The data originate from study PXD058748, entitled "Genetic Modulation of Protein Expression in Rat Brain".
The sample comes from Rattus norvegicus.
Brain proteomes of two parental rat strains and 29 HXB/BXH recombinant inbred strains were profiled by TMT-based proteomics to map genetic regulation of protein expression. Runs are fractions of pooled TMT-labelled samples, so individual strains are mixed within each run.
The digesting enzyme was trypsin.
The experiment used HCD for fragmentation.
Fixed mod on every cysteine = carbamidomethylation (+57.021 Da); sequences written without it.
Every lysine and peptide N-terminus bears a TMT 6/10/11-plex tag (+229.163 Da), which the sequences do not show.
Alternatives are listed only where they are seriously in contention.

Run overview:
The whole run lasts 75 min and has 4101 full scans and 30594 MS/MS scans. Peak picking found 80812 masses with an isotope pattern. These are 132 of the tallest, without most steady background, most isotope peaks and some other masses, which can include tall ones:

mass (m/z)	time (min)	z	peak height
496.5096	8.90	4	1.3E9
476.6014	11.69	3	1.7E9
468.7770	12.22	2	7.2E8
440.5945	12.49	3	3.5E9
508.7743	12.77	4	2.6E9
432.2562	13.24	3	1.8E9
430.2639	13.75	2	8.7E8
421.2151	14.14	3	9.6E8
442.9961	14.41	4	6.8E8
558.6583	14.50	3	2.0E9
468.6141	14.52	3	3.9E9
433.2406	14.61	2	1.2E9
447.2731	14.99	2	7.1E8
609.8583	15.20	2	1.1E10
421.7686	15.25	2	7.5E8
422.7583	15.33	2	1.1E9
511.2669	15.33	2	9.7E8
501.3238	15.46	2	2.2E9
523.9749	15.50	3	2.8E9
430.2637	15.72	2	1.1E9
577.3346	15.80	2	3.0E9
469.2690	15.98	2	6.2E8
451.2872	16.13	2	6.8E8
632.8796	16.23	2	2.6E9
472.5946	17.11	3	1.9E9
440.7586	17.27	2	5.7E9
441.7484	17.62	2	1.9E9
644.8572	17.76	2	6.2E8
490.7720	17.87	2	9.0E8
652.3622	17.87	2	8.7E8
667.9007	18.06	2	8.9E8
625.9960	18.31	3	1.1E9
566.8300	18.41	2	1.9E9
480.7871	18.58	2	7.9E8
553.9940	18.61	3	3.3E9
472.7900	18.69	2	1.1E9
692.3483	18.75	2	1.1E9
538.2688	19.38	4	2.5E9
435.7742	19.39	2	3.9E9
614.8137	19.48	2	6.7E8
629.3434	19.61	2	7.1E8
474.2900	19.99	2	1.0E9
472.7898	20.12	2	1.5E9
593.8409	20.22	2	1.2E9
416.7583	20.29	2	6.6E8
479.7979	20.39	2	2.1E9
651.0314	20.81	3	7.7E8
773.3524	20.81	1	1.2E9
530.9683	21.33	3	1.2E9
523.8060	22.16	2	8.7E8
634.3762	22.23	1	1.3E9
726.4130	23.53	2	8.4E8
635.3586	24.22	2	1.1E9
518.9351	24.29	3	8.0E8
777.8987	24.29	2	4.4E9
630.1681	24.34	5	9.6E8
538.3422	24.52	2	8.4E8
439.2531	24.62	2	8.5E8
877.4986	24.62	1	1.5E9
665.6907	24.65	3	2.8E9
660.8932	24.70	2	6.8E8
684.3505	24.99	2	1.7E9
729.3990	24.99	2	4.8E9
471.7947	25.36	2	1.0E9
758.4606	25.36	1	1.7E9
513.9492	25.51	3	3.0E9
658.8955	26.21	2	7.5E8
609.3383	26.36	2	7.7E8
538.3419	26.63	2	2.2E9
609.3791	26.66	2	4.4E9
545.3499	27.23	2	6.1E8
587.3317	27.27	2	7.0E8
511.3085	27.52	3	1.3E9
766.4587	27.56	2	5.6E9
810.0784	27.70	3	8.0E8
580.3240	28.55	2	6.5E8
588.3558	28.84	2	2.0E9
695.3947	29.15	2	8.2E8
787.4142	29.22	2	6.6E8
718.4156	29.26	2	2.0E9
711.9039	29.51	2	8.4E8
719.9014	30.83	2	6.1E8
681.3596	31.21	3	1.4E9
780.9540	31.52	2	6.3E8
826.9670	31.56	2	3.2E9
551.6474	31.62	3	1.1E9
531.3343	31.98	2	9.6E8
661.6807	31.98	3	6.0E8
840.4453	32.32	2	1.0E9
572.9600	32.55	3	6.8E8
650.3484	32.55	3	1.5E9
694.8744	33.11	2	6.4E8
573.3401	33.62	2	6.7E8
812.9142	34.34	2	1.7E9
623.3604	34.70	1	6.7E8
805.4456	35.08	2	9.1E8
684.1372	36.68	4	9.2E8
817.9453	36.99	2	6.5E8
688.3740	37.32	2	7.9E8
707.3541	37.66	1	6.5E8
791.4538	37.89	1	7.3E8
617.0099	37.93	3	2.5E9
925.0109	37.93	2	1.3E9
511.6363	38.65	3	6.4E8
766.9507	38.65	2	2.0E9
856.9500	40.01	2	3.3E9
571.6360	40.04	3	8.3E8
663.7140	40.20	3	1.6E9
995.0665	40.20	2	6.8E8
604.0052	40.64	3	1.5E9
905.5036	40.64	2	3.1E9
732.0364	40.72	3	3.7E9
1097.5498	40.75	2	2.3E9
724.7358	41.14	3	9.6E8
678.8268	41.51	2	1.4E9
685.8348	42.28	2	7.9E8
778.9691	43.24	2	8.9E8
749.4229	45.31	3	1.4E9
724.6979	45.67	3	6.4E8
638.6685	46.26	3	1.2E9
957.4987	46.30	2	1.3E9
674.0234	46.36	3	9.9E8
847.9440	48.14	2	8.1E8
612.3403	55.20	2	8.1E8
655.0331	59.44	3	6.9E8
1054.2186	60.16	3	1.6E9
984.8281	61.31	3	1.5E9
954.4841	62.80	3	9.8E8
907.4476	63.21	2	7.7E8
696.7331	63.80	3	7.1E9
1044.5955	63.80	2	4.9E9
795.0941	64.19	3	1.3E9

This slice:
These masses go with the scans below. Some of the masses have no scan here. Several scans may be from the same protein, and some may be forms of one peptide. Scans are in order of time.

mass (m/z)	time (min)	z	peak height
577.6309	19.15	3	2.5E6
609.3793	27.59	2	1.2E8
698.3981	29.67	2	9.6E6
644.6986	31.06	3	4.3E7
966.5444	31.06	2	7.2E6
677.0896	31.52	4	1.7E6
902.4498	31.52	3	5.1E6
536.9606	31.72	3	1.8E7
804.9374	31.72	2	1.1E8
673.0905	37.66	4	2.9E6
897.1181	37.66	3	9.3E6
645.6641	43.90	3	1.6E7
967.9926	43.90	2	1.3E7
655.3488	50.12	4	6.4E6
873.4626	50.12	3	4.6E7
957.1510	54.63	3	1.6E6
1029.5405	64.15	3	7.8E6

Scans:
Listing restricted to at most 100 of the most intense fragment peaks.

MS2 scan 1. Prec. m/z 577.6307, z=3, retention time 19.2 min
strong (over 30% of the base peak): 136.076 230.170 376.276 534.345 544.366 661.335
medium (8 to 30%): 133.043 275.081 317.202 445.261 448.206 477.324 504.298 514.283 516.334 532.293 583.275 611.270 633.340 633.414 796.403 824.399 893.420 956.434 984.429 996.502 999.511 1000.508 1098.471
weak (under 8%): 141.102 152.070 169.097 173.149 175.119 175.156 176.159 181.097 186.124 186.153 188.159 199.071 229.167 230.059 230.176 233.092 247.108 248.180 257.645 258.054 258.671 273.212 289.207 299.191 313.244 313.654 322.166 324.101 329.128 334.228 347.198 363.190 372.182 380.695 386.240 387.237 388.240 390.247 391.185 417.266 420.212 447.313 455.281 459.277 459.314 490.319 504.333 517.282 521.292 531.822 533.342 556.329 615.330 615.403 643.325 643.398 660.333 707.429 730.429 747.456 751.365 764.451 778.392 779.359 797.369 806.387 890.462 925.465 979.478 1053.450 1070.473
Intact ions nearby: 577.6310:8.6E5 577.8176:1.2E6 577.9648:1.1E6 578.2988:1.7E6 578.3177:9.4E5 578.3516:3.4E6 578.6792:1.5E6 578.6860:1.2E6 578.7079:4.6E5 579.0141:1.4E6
Ions assigned:
y1 +K 376.28
y2 +T 477.32
y3 +G 534.35
y4 +V 633.41
y5 +N 747.46
b1 +S 317.20
b2 +Q 445.26
b3 +S 532.29
b4 +E 661.34
b5 +Y 824.40
b6 +C 984.43
b7 +N 1098.47
y2-H2O 459.31
y3-H2O 516.33
y3-H2O++ 258.67
y4-H2O 615.40
y5-NH3 730.43
y6-NH3 890.46
b3-H2O 514.28
b4-H2O 643.33
b5-H2O 806.39
a1 289.21
a2 417.27
a3 504.30
a4 633.34
a5 796.40
a6 956.43
a7 1070.47
internal CN 275.08
internal YC 324.10
imm(C(cam)) 133.04
imm(Y) 136.08
tag ion 230.17
Sequence: SQSEYCNVGTK
ID confidence: secure
Other contenders: n/a
Protein: WD repeat and FYVE domain-containing protein 3 (Wdfy3, A0A8I6A7K7)

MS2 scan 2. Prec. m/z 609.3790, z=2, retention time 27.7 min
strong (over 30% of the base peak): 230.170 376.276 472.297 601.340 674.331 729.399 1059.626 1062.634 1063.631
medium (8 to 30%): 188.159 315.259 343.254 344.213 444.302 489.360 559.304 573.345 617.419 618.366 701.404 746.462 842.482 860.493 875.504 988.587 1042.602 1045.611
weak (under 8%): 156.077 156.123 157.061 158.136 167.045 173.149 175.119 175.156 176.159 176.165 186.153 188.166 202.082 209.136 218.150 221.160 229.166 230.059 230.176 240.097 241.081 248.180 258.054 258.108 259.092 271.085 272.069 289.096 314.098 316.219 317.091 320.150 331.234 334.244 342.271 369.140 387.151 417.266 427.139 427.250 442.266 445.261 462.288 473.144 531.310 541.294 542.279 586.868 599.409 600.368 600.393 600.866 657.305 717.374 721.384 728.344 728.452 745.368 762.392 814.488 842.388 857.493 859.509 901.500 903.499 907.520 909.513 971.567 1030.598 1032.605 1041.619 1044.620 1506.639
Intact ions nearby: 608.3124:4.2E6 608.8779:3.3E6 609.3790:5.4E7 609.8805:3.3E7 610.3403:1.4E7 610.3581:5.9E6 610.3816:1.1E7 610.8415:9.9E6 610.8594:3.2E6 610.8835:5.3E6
Ions assigned:
y1 +K 376.28
y2 +L 489.36
y4 +AG 617.42
y5 +E 746.46
y6 +E 875.50
b1 +I 343.25
b2 +E 472.30
b3 +E 601.34
b5 +AG 729.40
b6 +L 842.48
y4-H2O 599.41
y4-NH3 600.39
y5-H2O 728.45
y6-H2O 857.49
a1 315.26
a2 444.30
a3 573.35
a5 701.40
a6 814.49
parent-H2O++ 600.37
parent-NH3++ 600.87
internal EAG-H2O 240.10
internal EAG 258.11
internal EEAG 387.15
tag ion 230.17
Sequence: IEEAGLK
ID confidence: favoured
Other contenders: LEEAGIK (outside chance)
Leucine and isoleucine cannot be told apart here.
Protein: WD repeat and FYVE domain-containing protein 3 (Wdfy3, A0A8I6A7K7)

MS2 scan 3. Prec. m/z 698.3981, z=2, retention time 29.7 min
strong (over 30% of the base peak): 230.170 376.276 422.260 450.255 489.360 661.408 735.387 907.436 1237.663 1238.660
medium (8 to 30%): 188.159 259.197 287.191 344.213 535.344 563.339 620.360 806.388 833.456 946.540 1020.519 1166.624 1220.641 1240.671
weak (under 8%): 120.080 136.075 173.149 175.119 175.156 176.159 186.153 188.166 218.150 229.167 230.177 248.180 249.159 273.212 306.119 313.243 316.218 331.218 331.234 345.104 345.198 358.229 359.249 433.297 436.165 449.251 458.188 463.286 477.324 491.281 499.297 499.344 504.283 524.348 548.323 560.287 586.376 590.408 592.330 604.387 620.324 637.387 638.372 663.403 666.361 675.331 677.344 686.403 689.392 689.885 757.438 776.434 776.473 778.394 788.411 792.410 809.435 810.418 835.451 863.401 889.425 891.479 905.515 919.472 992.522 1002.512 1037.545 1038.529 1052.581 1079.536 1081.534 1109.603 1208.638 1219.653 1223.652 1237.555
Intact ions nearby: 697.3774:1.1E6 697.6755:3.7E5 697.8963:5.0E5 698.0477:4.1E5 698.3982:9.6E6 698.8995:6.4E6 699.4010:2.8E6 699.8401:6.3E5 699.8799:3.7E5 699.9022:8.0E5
Ions assigned:
y1 +K 376.28
y2 +I 489.36
y3 +D 604.39
y4 +G 661.41
y5 +D 776.43
y6 +G 833.46
y7 +I 946.54
y8 +Y 1109.60
b1 +G 287.19
b2 +Y 450.26
b3 +I 563.34
b4 +G 620.36
b5 +D 735.39
b6 +G 792.41
b7 +D 907.44
b8 +I 1020.52
y1-NH3 359.25
y3-H2O 586.38
b7-H2O 889.43
b8-H2O 1002.51
a1 259.20
a2 422.26
a3 535.34
a8 992.52
parent-H2O++ 689.39
parent-NH3++ 689.89
internal GDGD 345.10
imm(Y) 136.08
tag ion 230.17
Sequence: GYIGDGDIK
ID confidence: secure
Other contenders: n/a
Protein: Acyl-coenzyme A thioesterase 8 (Acot8, F7F557)

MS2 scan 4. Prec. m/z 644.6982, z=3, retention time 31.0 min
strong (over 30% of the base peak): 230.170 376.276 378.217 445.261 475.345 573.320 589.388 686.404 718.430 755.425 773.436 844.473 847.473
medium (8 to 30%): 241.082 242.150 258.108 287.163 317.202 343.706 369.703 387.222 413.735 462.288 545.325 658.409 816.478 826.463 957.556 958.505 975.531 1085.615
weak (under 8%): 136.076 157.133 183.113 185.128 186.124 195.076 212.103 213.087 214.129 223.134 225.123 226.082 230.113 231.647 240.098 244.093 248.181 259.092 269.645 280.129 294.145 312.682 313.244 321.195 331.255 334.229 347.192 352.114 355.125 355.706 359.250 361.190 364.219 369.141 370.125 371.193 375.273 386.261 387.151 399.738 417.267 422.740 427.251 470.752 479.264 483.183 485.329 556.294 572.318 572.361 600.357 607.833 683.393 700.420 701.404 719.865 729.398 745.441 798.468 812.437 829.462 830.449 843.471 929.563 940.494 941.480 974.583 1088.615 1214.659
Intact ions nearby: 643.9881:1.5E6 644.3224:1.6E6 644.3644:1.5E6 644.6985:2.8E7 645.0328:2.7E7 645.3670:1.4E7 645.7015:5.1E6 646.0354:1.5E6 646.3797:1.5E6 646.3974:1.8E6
Ions assigned:
y1 +K 376.28
y2 +V 475.35
y3 +N 589.39
y4 +E 718.43
y5 +E 847.47
y6 +Q 975.53
y7 +L 1088.62
b1 +S 317.20
b2 +Q 445.26
b3 +Q 573.32
b4 +L 686.40
b5 +S 773.44
b6 +A 844.47
b7 +L 957.56
b8 +Q 1085.62
b9 +E 1214.66
y1-NH3 359.25
y3-NH3 572.36
y4-H2O 700.42
y4-NH3 701.40
y5-H2O 829.46
y5-NH3 830.45
y6-NH3 958.51
y6-H2O++ 479.26
b2-H2O 427.25
b3-NH3 556.29
b5-H2O 755.43
b6-H2O 826.46
a2 417.27
a3 545.33
a4 658.41
a5 745.44
a6 816.48
a7 929.56
internal AL-CO 157.13
internal AL 185.13
internal EN-H2O 226.08
internal QE-CO 230.11
internal QE-H2O 240.10
internal EE-H2O 241.08
internal QL 242.15
internal EN 244.09
internal QE 258.11
internal EE 259.09
internal QEE-H2O 369.14
internal LQE 371.19
internal QEE 387.15
tag ion 230.17
Sequence: SQQLSALQEENVK
ID confidence: secure
Other contenders: n/a
Protein: CAP-Gly domain-containing linker protein 1 (Clip1, Q9JK25)

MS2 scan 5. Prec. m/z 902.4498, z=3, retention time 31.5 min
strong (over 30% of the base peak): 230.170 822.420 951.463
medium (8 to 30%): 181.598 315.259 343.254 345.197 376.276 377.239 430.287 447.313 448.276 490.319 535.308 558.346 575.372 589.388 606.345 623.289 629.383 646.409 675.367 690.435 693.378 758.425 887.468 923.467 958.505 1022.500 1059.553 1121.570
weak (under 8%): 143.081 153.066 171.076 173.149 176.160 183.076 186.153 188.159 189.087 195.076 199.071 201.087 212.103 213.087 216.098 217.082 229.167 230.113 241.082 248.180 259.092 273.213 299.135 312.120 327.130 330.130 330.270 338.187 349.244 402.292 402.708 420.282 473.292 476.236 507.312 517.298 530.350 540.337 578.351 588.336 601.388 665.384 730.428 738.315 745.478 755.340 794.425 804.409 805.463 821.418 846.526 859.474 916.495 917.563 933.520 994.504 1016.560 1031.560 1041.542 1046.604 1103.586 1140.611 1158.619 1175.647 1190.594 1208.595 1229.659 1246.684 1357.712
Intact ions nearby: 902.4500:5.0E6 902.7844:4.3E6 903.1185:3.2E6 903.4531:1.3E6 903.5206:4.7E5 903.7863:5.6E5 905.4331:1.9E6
Ions assigned:
y1 +K 376.28
y2 +N 490.32
y3 +V 589.39
y4 +T 690.44
y5 +D 805.46
y6 +Q 933.52
b1 +F 377.24
b2 +A 448.28
b3 +S 535.31
b4 +A 606.35
b5 +S 693.38
b6 +E 822.42
b7 +E 951.46
b8 +A 1022.50
b9 +V 1121.57
b10 +S 1208.60
y2-NH3 473.29
y6-NH3 916.50
y7-CH4SO 1016.56
y8-CH4SO 1103.59
b3-H2O 517.30
b4-H2O 588.34
b5-H2O 675.37
b6-H2O 804.41
b10-H2O 1190.59
a1 349.24
a2 420.28
a3 507.31
a4 578.35
a5 665.38
a6 794.43
a7 923.47
a8 994.50
internal ASA-H2O 212.10
internal ASA 230.11
internal EEA-H2O 312.12
internal EEA 330.13
tag ion 230.17
Sequence: FASASEEAVSTQTSM[Oxidation]QDTVNK
ID confidence: secure
Other contenders: n/a
Protein: CAP-Gly domain-containing linker protein 1 (Clip1, Q9JK25)
Likely also present: LSQAEEATVAQAK, 2+, precursor 902.51. Ions: b2 430.29, y2 447.31, b3 558.35, y3 575.37, b4 629.38, y4 646.41, y5 745.48, b5 758.43, y6 846.53, b6 887.47, y7 917.56, b7 958.51, y8 1046.60, b8 1059.55, b9 1158.62, y9 1175.65, b10 1229.66, y10 1246.68, b11 1357.71

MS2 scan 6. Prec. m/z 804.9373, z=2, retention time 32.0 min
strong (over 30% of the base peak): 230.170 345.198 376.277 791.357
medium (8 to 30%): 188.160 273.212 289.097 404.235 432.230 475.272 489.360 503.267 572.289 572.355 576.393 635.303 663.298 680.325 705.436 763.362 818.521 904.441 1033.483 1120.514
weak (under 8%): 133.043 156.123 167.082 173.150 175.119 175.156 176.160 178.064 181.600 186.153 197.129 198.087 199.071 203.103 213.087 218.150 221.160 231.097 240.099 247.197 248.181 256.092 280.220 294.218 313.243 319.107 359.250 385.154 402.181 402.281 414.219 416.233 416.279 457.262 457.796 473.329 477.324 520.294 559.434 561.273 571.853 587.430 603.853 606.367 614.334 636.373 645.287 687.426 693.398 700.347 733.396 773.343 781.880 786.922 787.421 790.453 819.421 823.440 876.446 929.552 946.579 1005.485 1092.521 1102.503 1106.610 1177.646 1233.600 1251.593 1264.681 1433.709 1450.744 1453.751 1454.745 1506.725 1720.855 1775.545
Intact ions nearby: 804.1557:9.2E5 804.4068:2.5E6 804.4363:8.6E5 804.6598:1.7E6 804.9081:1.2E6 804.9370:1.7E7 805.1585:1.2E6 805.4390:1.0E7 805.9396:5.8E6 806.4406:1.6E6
Ions assigned:
y1 +K 376.28
y2 +L 489.36
y3 +S 576.39
y4 +E 705.44
y5 +L 818.52
y6 +Q 946.58
y7 +C 1106.61
y8 +A 1177.65
y9 +S 1264.68
b1 +D 345.20
b2 +S 432.23
b3 +A 503.27
b4 +C 663.30
b5 +Q 791.36
b6 +L 904.44
b7 +E 1033.48
b8 +S 1120.51
b9 +L 1233.60
y1-NH3 359.25
y4-H2O 687.43
y6-NH3 929.55
b2-H2O 414.22
b4-H2O 645.29
b5-H2O 773.34
b8-H2O 1102.50
a2 404.24
a3 475.27
a4 635.30
a5 763.36
a6 876.45
a7 1005.49
a8 1092.52
internal CQ 289.10
internal SAC 319.11
internal CQL 402.18
imm(C(cam)) 133.04
tag ion 230.17
Sequence: DSACQLESLK
ID confidence: secure
Other contenders: n/a
Protein: Ribonuclease inhibitor (Rnh1, P29315)

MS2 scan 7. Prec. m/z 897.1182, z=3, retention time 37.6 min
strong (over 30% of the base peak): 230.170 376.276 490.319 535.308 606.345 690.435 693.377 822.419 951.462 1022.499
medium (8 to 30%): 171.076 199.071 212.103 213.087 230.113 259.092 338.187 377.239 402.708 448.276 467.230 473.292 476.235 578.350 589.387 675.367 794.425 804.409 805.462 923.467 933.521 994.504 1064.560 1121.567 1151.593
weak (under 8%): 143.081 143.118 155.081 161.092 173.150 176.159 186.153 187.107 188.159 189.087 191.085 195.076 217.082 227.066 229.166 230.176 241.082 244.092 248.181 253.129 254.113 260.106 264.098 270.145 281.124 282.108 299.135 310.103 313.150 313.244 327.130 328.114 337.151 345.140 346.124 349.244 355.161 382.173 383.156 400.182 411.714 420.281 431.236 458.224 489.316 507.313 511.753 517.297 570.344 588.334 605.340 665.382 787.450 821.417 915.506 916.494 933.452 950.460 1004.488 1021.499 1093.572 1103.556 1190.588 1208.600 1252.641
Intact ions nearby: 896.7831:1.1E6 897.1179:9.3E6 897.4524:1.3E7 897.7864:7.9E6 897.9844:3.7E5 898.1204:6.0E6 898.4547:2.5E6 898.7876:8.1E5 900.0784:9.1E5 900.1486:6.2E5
Relative to scan 5, the neutral mass is about 15.99 Da lighter. The peaks in common include scan 5's b9, b10, y1, y2, y3, y4, y5 and y6.
Ions assigned:
y1 +K 376.28
y2 +N 490.32
y3 +V 589.39
y4 +T 690.44
y5 +D 805.46
y6 +Q 933.52
y7 +M 1064.56
y8 +S 1151.59
y9 +T 1252.64
b1 +F 377.24
b2 +A 448.28
b3 +S 535.31
b4 +A 606.35
b5 +S 693.38
b6 +E 822.42
b7 +E 951.46
b8 +A 1022.50
b9 +V 1121.57
b10 +S 1208.60
y2-NH3 473.29
y5-H2O 787.45
y6-H2O 915.51
y6-NH3 916.49
b3-H2O 517.30
b4-H2O 588.33
b5-H2O 675.37
b6-H2O 804.41
b7-H2O 933.45
b8-H2O 1004.49
b9-H2O 1103.56
b10-H2O 1190.59
a1 349.24
a2 420.28
a3 507.31
a4 578.35
a5 665.38
a6 794.43
a7 923.47
a8 994.50
a9 1093.57
internal ST-CO 161.09
internal ST-H2O 171.08
internal VS 187.11
internal ST 189.09
internal SE-H2O 199.07
internal TQ-H2O 212.10
internal SE 217.08
internal TQ 230.11
internal EE-H2O 241.08
internal QD 244.09
internal EE 259.09
internal MQ 260.11
internal QDT-H2O 327.13
internal SEE-H2O 328.11
internal QDT 345.14
internal SEE 346.12
tag ion 230.17
Sequence: FASASEEAVSTQTSMQDTVNK
ID confidence: secure
Other contenders: n/a
Protein: CAP-Gly domain-containing linker protein 1 (Clip1, Q9JK25)

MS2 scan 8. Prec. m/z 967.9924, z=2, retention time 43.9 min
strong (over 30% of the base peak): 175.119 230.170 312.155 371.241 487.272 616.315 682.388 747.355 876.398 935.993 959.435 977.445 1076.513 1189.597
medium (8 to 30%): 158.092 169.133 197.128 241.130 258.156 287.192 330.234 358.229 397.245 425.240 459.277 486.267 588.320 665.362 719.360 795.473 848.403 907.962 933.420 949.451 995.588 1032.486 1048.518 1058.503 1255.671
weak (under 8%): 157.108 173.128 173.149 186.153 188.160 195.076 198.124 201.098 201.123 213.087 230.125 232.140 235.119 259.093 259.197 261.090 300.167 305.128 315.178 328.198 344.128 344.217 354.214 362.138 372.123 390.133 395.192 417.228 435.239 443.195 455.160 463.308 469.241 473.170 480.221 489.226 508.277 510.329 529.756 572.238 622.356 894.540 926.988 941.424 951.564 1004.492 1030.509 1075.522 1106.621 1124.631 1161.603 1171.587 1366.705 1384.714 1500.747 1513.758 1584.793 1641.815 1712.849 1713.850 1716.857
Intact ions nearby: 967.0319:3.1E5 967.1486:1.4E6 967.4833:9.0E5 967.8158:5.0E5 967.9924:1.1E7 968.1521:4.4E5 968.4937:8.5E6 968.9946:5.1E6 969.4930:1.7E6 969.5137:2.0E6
Ions assigned:
y1 +R 175.12
y3 +IM[Oxidation] 435.24
b1 +G 287.19
b2 +A 358.23
b3 +E 487.27
b4 +E 616.32
b5 +M 747.36
b6 +E 876.40
b7 +T 977.45
b8 +V 1076.51
b9 +I 1189.60
b12 +PVD 1500.75
y1-H2O 157.11
y1-NH3 158.09
y2-CH4SO 258.16
y2-NH3 305.13
y3-CH4SO 371.24
y3-H2O 417.23
y4-CH4SO 486.27
y6-CH4SO 682.39
y7-CH4SO 795.47
y8-CH4SO 894.54
y9-CH4SO 995.59
y10-CH4SO 1124.63
y11-CH4SO 1255.67
y12-CH4SO 1384.71
y13-CH4SO 1513.76
y14-CH4SO 1584.79
b7-H2O 959.44
b8-H2O 1058.50
b9-H2O 1171.59
a1 259.20
a2 330.23
a3 459.28
a4 588.32
a5 719.36
a6 848.40
a7 949.45
a8 1048.52
a9 1161.60
parent-CH4SO++ 935.99
internal PV-CO 169.13
internal TV-CO 173.13
internal PV 197.13
internal TV 201.12
internal EE 259.09
internal EM 261.09
internal PVD 312.16
internal MET-H2O 344.13
internal MET 362.14
internal EEM-H2O 372.12
internal EEM 390.13
internal IPVD 425.24
tag ion 230.17
Sequence: GAEEMETVIPVDIM[Oxidation]R
ID confidence: secure
Other contenders: n/a
Protein: Parkinson disease protein 7 homolog (Park7, O88767)

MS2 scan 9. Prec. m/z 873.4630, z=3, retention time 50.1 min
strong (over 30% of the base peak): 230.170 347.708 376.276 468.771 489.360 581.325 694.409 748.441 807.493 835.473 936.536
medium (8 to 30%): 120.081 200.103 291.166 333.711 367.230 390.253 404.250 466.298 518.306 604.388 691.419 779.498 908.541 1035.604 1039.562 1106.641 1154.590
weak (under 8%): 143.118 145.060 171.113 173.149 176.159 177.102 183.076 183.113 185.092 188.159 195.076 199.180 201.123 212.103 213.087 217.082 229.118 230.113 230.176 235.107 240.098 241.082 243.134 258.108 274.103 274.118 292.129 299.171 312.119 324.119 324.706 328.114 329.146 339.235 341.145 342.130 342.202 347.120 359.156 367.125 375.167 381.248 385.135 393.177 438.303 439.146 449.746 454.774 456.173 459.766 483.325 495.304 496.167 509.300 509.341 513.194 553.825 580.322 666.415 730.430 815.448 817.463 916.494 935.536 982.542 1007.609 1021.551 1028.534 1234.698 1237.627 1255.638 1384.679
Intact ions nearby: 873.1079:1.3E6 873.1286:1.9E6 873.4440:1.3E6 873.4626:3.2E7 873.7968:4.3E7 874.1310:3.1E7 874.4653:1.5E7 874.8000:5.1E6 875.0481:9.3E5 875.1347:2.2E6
Ions assigned:
y1 +K 376.28
y2 +L 489.36
y3 +D 604.39
y4 +S 691.42
y5 +G 748.44
y6 +S 835.47
y7 +F 982.54
y8 +G 1039.56
y9 +D 1154.59
y10 +T 1255.64
y11 +E 1384.68
b1 +H 367.23
b2 +V 466.30
b3 +D 581.33
b3++ 291.17
b4 +L 694.41
b4++ 347.71
b5 +L 807.49
b5++ 404.25
b6 +E 936.54
b6++ 468.77
b7 +V 1035.60
b7++ 518.31
b8 +A 1106.64
b8++ 553.83
b9 +Q 1234.70
y5-H2O 730.43
y6-H2O 817.46
y8-H2O 1021.55
y10-H2O 1237.63
b6-H2O++ 459.77
b7-H2O++ 509.30
a1 339.24
a2 438.30
a4 666.42
a5 779.50
a6 908.54
a7 1007.61
internal VA-CO 143.12
internal SG 145.06
internal VA 171.11
internal AQ 200.10
internal DL-CO 201.12
internal TD 217.08
internal DL 229.12
internal QE-CO 230.11
internal FS 235.11
internal QE-H2O 240.10
internal LE 243.13
internal QE 258.11
internal TDG 274.10
internal GFS-H2O 274.12
internal GFS 292.13
internal VAQ 299.17
internal AQE 329.15
internal QET-H2O 341.15
internal DLL 342.20
internal SGSD 347.12
internal QET 359.16
imm(F) 120.08
tag ion 230.17
Sequence: HVDLLEVAQETDGFSGSDLK
ID confidence: secure
Other contenders: n/a
Protein: Glutathione S-transferase P (Atad1, Q7TP35)

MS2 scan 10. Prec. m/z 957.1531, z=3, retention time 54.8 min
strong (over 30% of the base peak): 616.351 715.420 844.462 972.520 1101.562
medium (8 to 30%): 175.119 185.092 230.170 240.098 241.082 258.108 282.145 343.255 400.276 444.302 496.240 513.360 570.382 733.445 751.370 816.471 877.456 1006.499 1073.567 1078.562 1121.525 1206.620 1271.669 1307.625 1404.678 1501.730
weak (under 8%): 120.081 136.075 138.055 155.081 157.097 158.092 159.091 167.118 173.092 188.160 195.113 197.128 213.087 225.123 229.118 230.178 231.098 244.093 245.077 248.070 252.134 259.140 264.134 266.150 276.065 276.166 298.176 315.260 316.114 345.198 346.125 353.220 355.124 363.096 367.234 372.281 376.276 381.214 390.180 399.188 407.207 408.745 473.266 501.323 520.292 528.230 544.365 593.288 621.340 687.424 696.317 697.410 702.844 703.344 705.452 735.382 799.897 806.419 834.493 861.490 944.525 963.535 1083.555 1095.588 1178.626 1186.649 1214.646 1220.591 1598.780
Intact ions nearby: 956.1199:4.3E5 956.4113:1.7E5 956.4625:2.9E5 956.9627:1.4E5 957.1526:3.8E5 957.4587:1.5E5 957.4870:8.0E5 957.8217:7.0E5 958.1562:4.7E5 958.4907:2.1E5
Ions assigned:
y1 +R 175.12
y2 +T 276.17
y3 +M 407.21
y4 +L 520.29
y5 +T 621.34
y6 +N 735.38
y7 +A 806.42
y8 +A 877.46
y9 +E 1006.50
y10 +D 1121.53
y11 +V 1220.59
y12 +S 1307.63
y13 +P 1404.68
y13++ 702.84
y14 +P 1501.73
y14++ 751.37
y15 +P 1598.78
y15++ 799.90
b1 +L 343.26
b2 +T 444.30
b3 +G 501.32
b4 +D 616.35
b5 +V 715.42
b6 +E 844.46
b7 +Q 972.52
b8 +E 1101.56
b9 +L 1214.65
b10 +G 1271.67
y1-NH3 158.09
y2-NH3 259.14
y3-NH3 390.18
y4-NH3++ 252.13
b5-H2O 697.41
b8-H2O 1083.56
a1 315.26
a5 687.42
a6 816.47
a7 944.53
a8 1073.57
a9 1186.65
internal GP 155.08
internal PS-CO 157.10
internal PP-CO 167.12
internal PS 185.09
internal PP 195.11
internal VE 229.12
internal EQ-H2O 240.10
internal DE 245.08
internal EQ 258.11
internal PPS-H2O 264.13
internal PPS 282.15
internal DEA 316.11
internal PPSV 381.21
internal PSVD 399.19
internal PPSVD 496.24
internal PSVDE 528.23
tag ion 230.17
y13++ isotope 703.34
Sequence: LTGDVEQELGPPPSVDEAANTLMTR
ID confidence: secure
Other contenders: n/a
Protein: a variant or close relative of Protein TANC2 (Tanc2, A0A8L2R2A4)

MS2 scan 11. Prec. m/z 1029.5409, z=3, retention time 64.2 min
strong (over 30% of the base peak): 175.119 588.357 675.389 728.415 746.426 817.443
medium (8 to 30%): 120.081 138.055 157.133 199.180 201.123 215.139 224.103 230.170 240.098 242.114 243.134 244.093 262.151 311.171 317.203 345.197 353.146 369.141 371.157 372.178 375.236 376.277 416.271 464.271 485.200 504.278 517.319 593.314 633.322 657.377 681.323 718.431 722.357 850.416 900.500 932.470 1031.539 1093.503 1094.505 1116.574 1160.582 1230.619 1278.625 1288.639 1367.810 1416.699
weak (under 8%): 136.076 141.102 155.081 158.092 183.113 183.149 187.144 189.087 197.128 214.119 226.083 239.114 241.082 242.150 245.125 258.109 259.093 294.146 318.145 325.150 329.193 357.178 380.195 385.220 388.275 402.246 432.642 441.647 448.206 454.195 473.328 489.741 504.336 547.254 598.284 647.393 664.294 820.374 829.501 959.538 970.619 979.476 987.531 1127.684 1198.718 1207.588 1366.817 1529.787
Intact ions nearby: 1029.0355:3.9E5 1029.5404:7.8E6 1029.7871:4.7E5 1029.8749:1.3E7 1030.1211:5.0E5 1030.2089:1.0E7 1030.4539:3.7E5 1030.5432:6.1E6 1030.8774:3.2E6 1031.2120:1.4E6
Ions assigned:
y1 +R 175.12
y2 +S 262.15
y3 +L 375.24
y4 +E 504.28
y5 +E 633.32
y7 +AL 817.44
y8 +D 932.47
y9 +V 1031.54
y10 +E 1160.58
y11 +Q 1288.64
y12 +Q 1416.70
y13 +I 1529.79
b1 +S 317.20
b2 +V 416.27
b3 +T 517.32
b4 +A 588.36
b5 +S 675.39
b6 +A 746.43
b8 +PG 900.50
b9 +S 987.53
b10 +E 1116.57
b11 +N 1230.62
y1-NH3 158.09
y2-NH3 245.13
b5-H2O 657.38
b6-H2O 728.42
a2 388.28
a5 647.39
a6 718.43
a9 959.54
internal PG 155.08
internal VT-H2O 183.11
internal LT-CO 187.14
internal LT-H2O 197.13
internal VT 201.12
internal LT 215.14
internal PGS-H2O 224.10
internal EN-H2O 226.08
internal QE-H2O 240.10
internal EE-H2O 241.08
internal PGS 242.11
internal IQ 242.15
internal LE 243.13
internal EN 244.09
internal QE 258.11
internal EE 259.09
internal ENL 357.18
internal PGSE 371.16
internal LEE 372.18
internal PGSEN 485.20
internal PGSENL 598.28
tag ion 230.17
Sequence: SVTASAPGSENLTLIQQEVDALEELSR
ID confidence: secure
Other contenders: n/a
Protein: G protein-coupled receptor 89 (Predicted), isoform CRA_b (Gpr89b, A6K3A0)

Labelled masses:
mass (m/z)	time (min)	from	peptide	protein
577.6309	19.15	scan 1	SQSEYCNVGTK	Wdfy3
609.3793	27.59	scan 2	IEEAGLK (I or L uncertain)	Wdfy3
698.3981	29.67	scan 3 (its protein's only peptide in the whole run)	GYIGDGDIK	Acot8 (rests on one peptide)
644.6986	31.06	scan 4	SQQLSALQEENVK	Clip1
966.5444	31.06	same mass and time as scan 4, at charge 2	SQQLSALQEENVK	Clip1
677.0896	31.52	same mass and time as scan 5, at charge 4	FASASEEAVSTQTSM[Oxidation]QDTVNK	Clip1
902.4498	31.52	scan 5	FASASEEAVSTQTSM[Oxidation]QDTVNK	Clip1
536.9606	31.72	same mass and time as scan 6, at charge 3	DSACQLESLK	Rnh1
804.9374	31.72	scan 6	DSACQLESLK	Rnh1
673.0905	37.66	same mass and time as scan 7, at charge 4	FASASEEAVSTQTSMQDTVNK	Clip1
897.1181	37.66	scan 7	FASASEEAVSTQTSMQDTVNK	Clip1
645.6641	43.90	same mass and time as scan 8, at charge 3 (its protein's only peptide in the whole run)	GAEEMETVIPVDIM[Oxidation]R	Park7 (rests on one peptide)
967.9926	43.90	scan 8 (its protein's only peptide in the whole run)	GAEEMETVIPVDIM[Oxidation]R	Park7 (rests on one peptide)
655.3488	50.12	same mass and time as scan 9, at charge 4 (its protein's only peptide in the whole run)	HVDLLEVAQETDGFSGSDLK	Atad1 (rests on one peptide)
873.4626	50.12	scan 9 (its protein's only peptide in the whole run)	HVDLLEVAQETDGFSGSDLK	Atad1 (rests on one peptide)
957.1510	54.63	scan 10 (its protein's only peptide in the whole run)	LTGDVEQELGPPPSVDEAANTLMTR	a variant or close relative of Tanc2 (rests on one peptide)
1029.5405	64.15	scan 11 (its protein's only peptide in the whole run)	SVTASAPGSENLTLIQQEVDALEELSR	Gpr89b (rests on one peptide)

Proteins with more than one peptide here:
- Scans 1 and 2: 2 peptides of WD repeat and FYVE domain-containing protein 3 (Wdfy3, A0A8I6A7K7). These scans cover residues 1940-1950 and 2240-2246 of its 3525 residues.
- Scans 4, 5 and 7: 2 peptides of CAP-Gly domain-containing linker protein 1 (Clip1, Q9JK25). These scans cover residues 733-753 and 1042-1054 of its 1320 residues.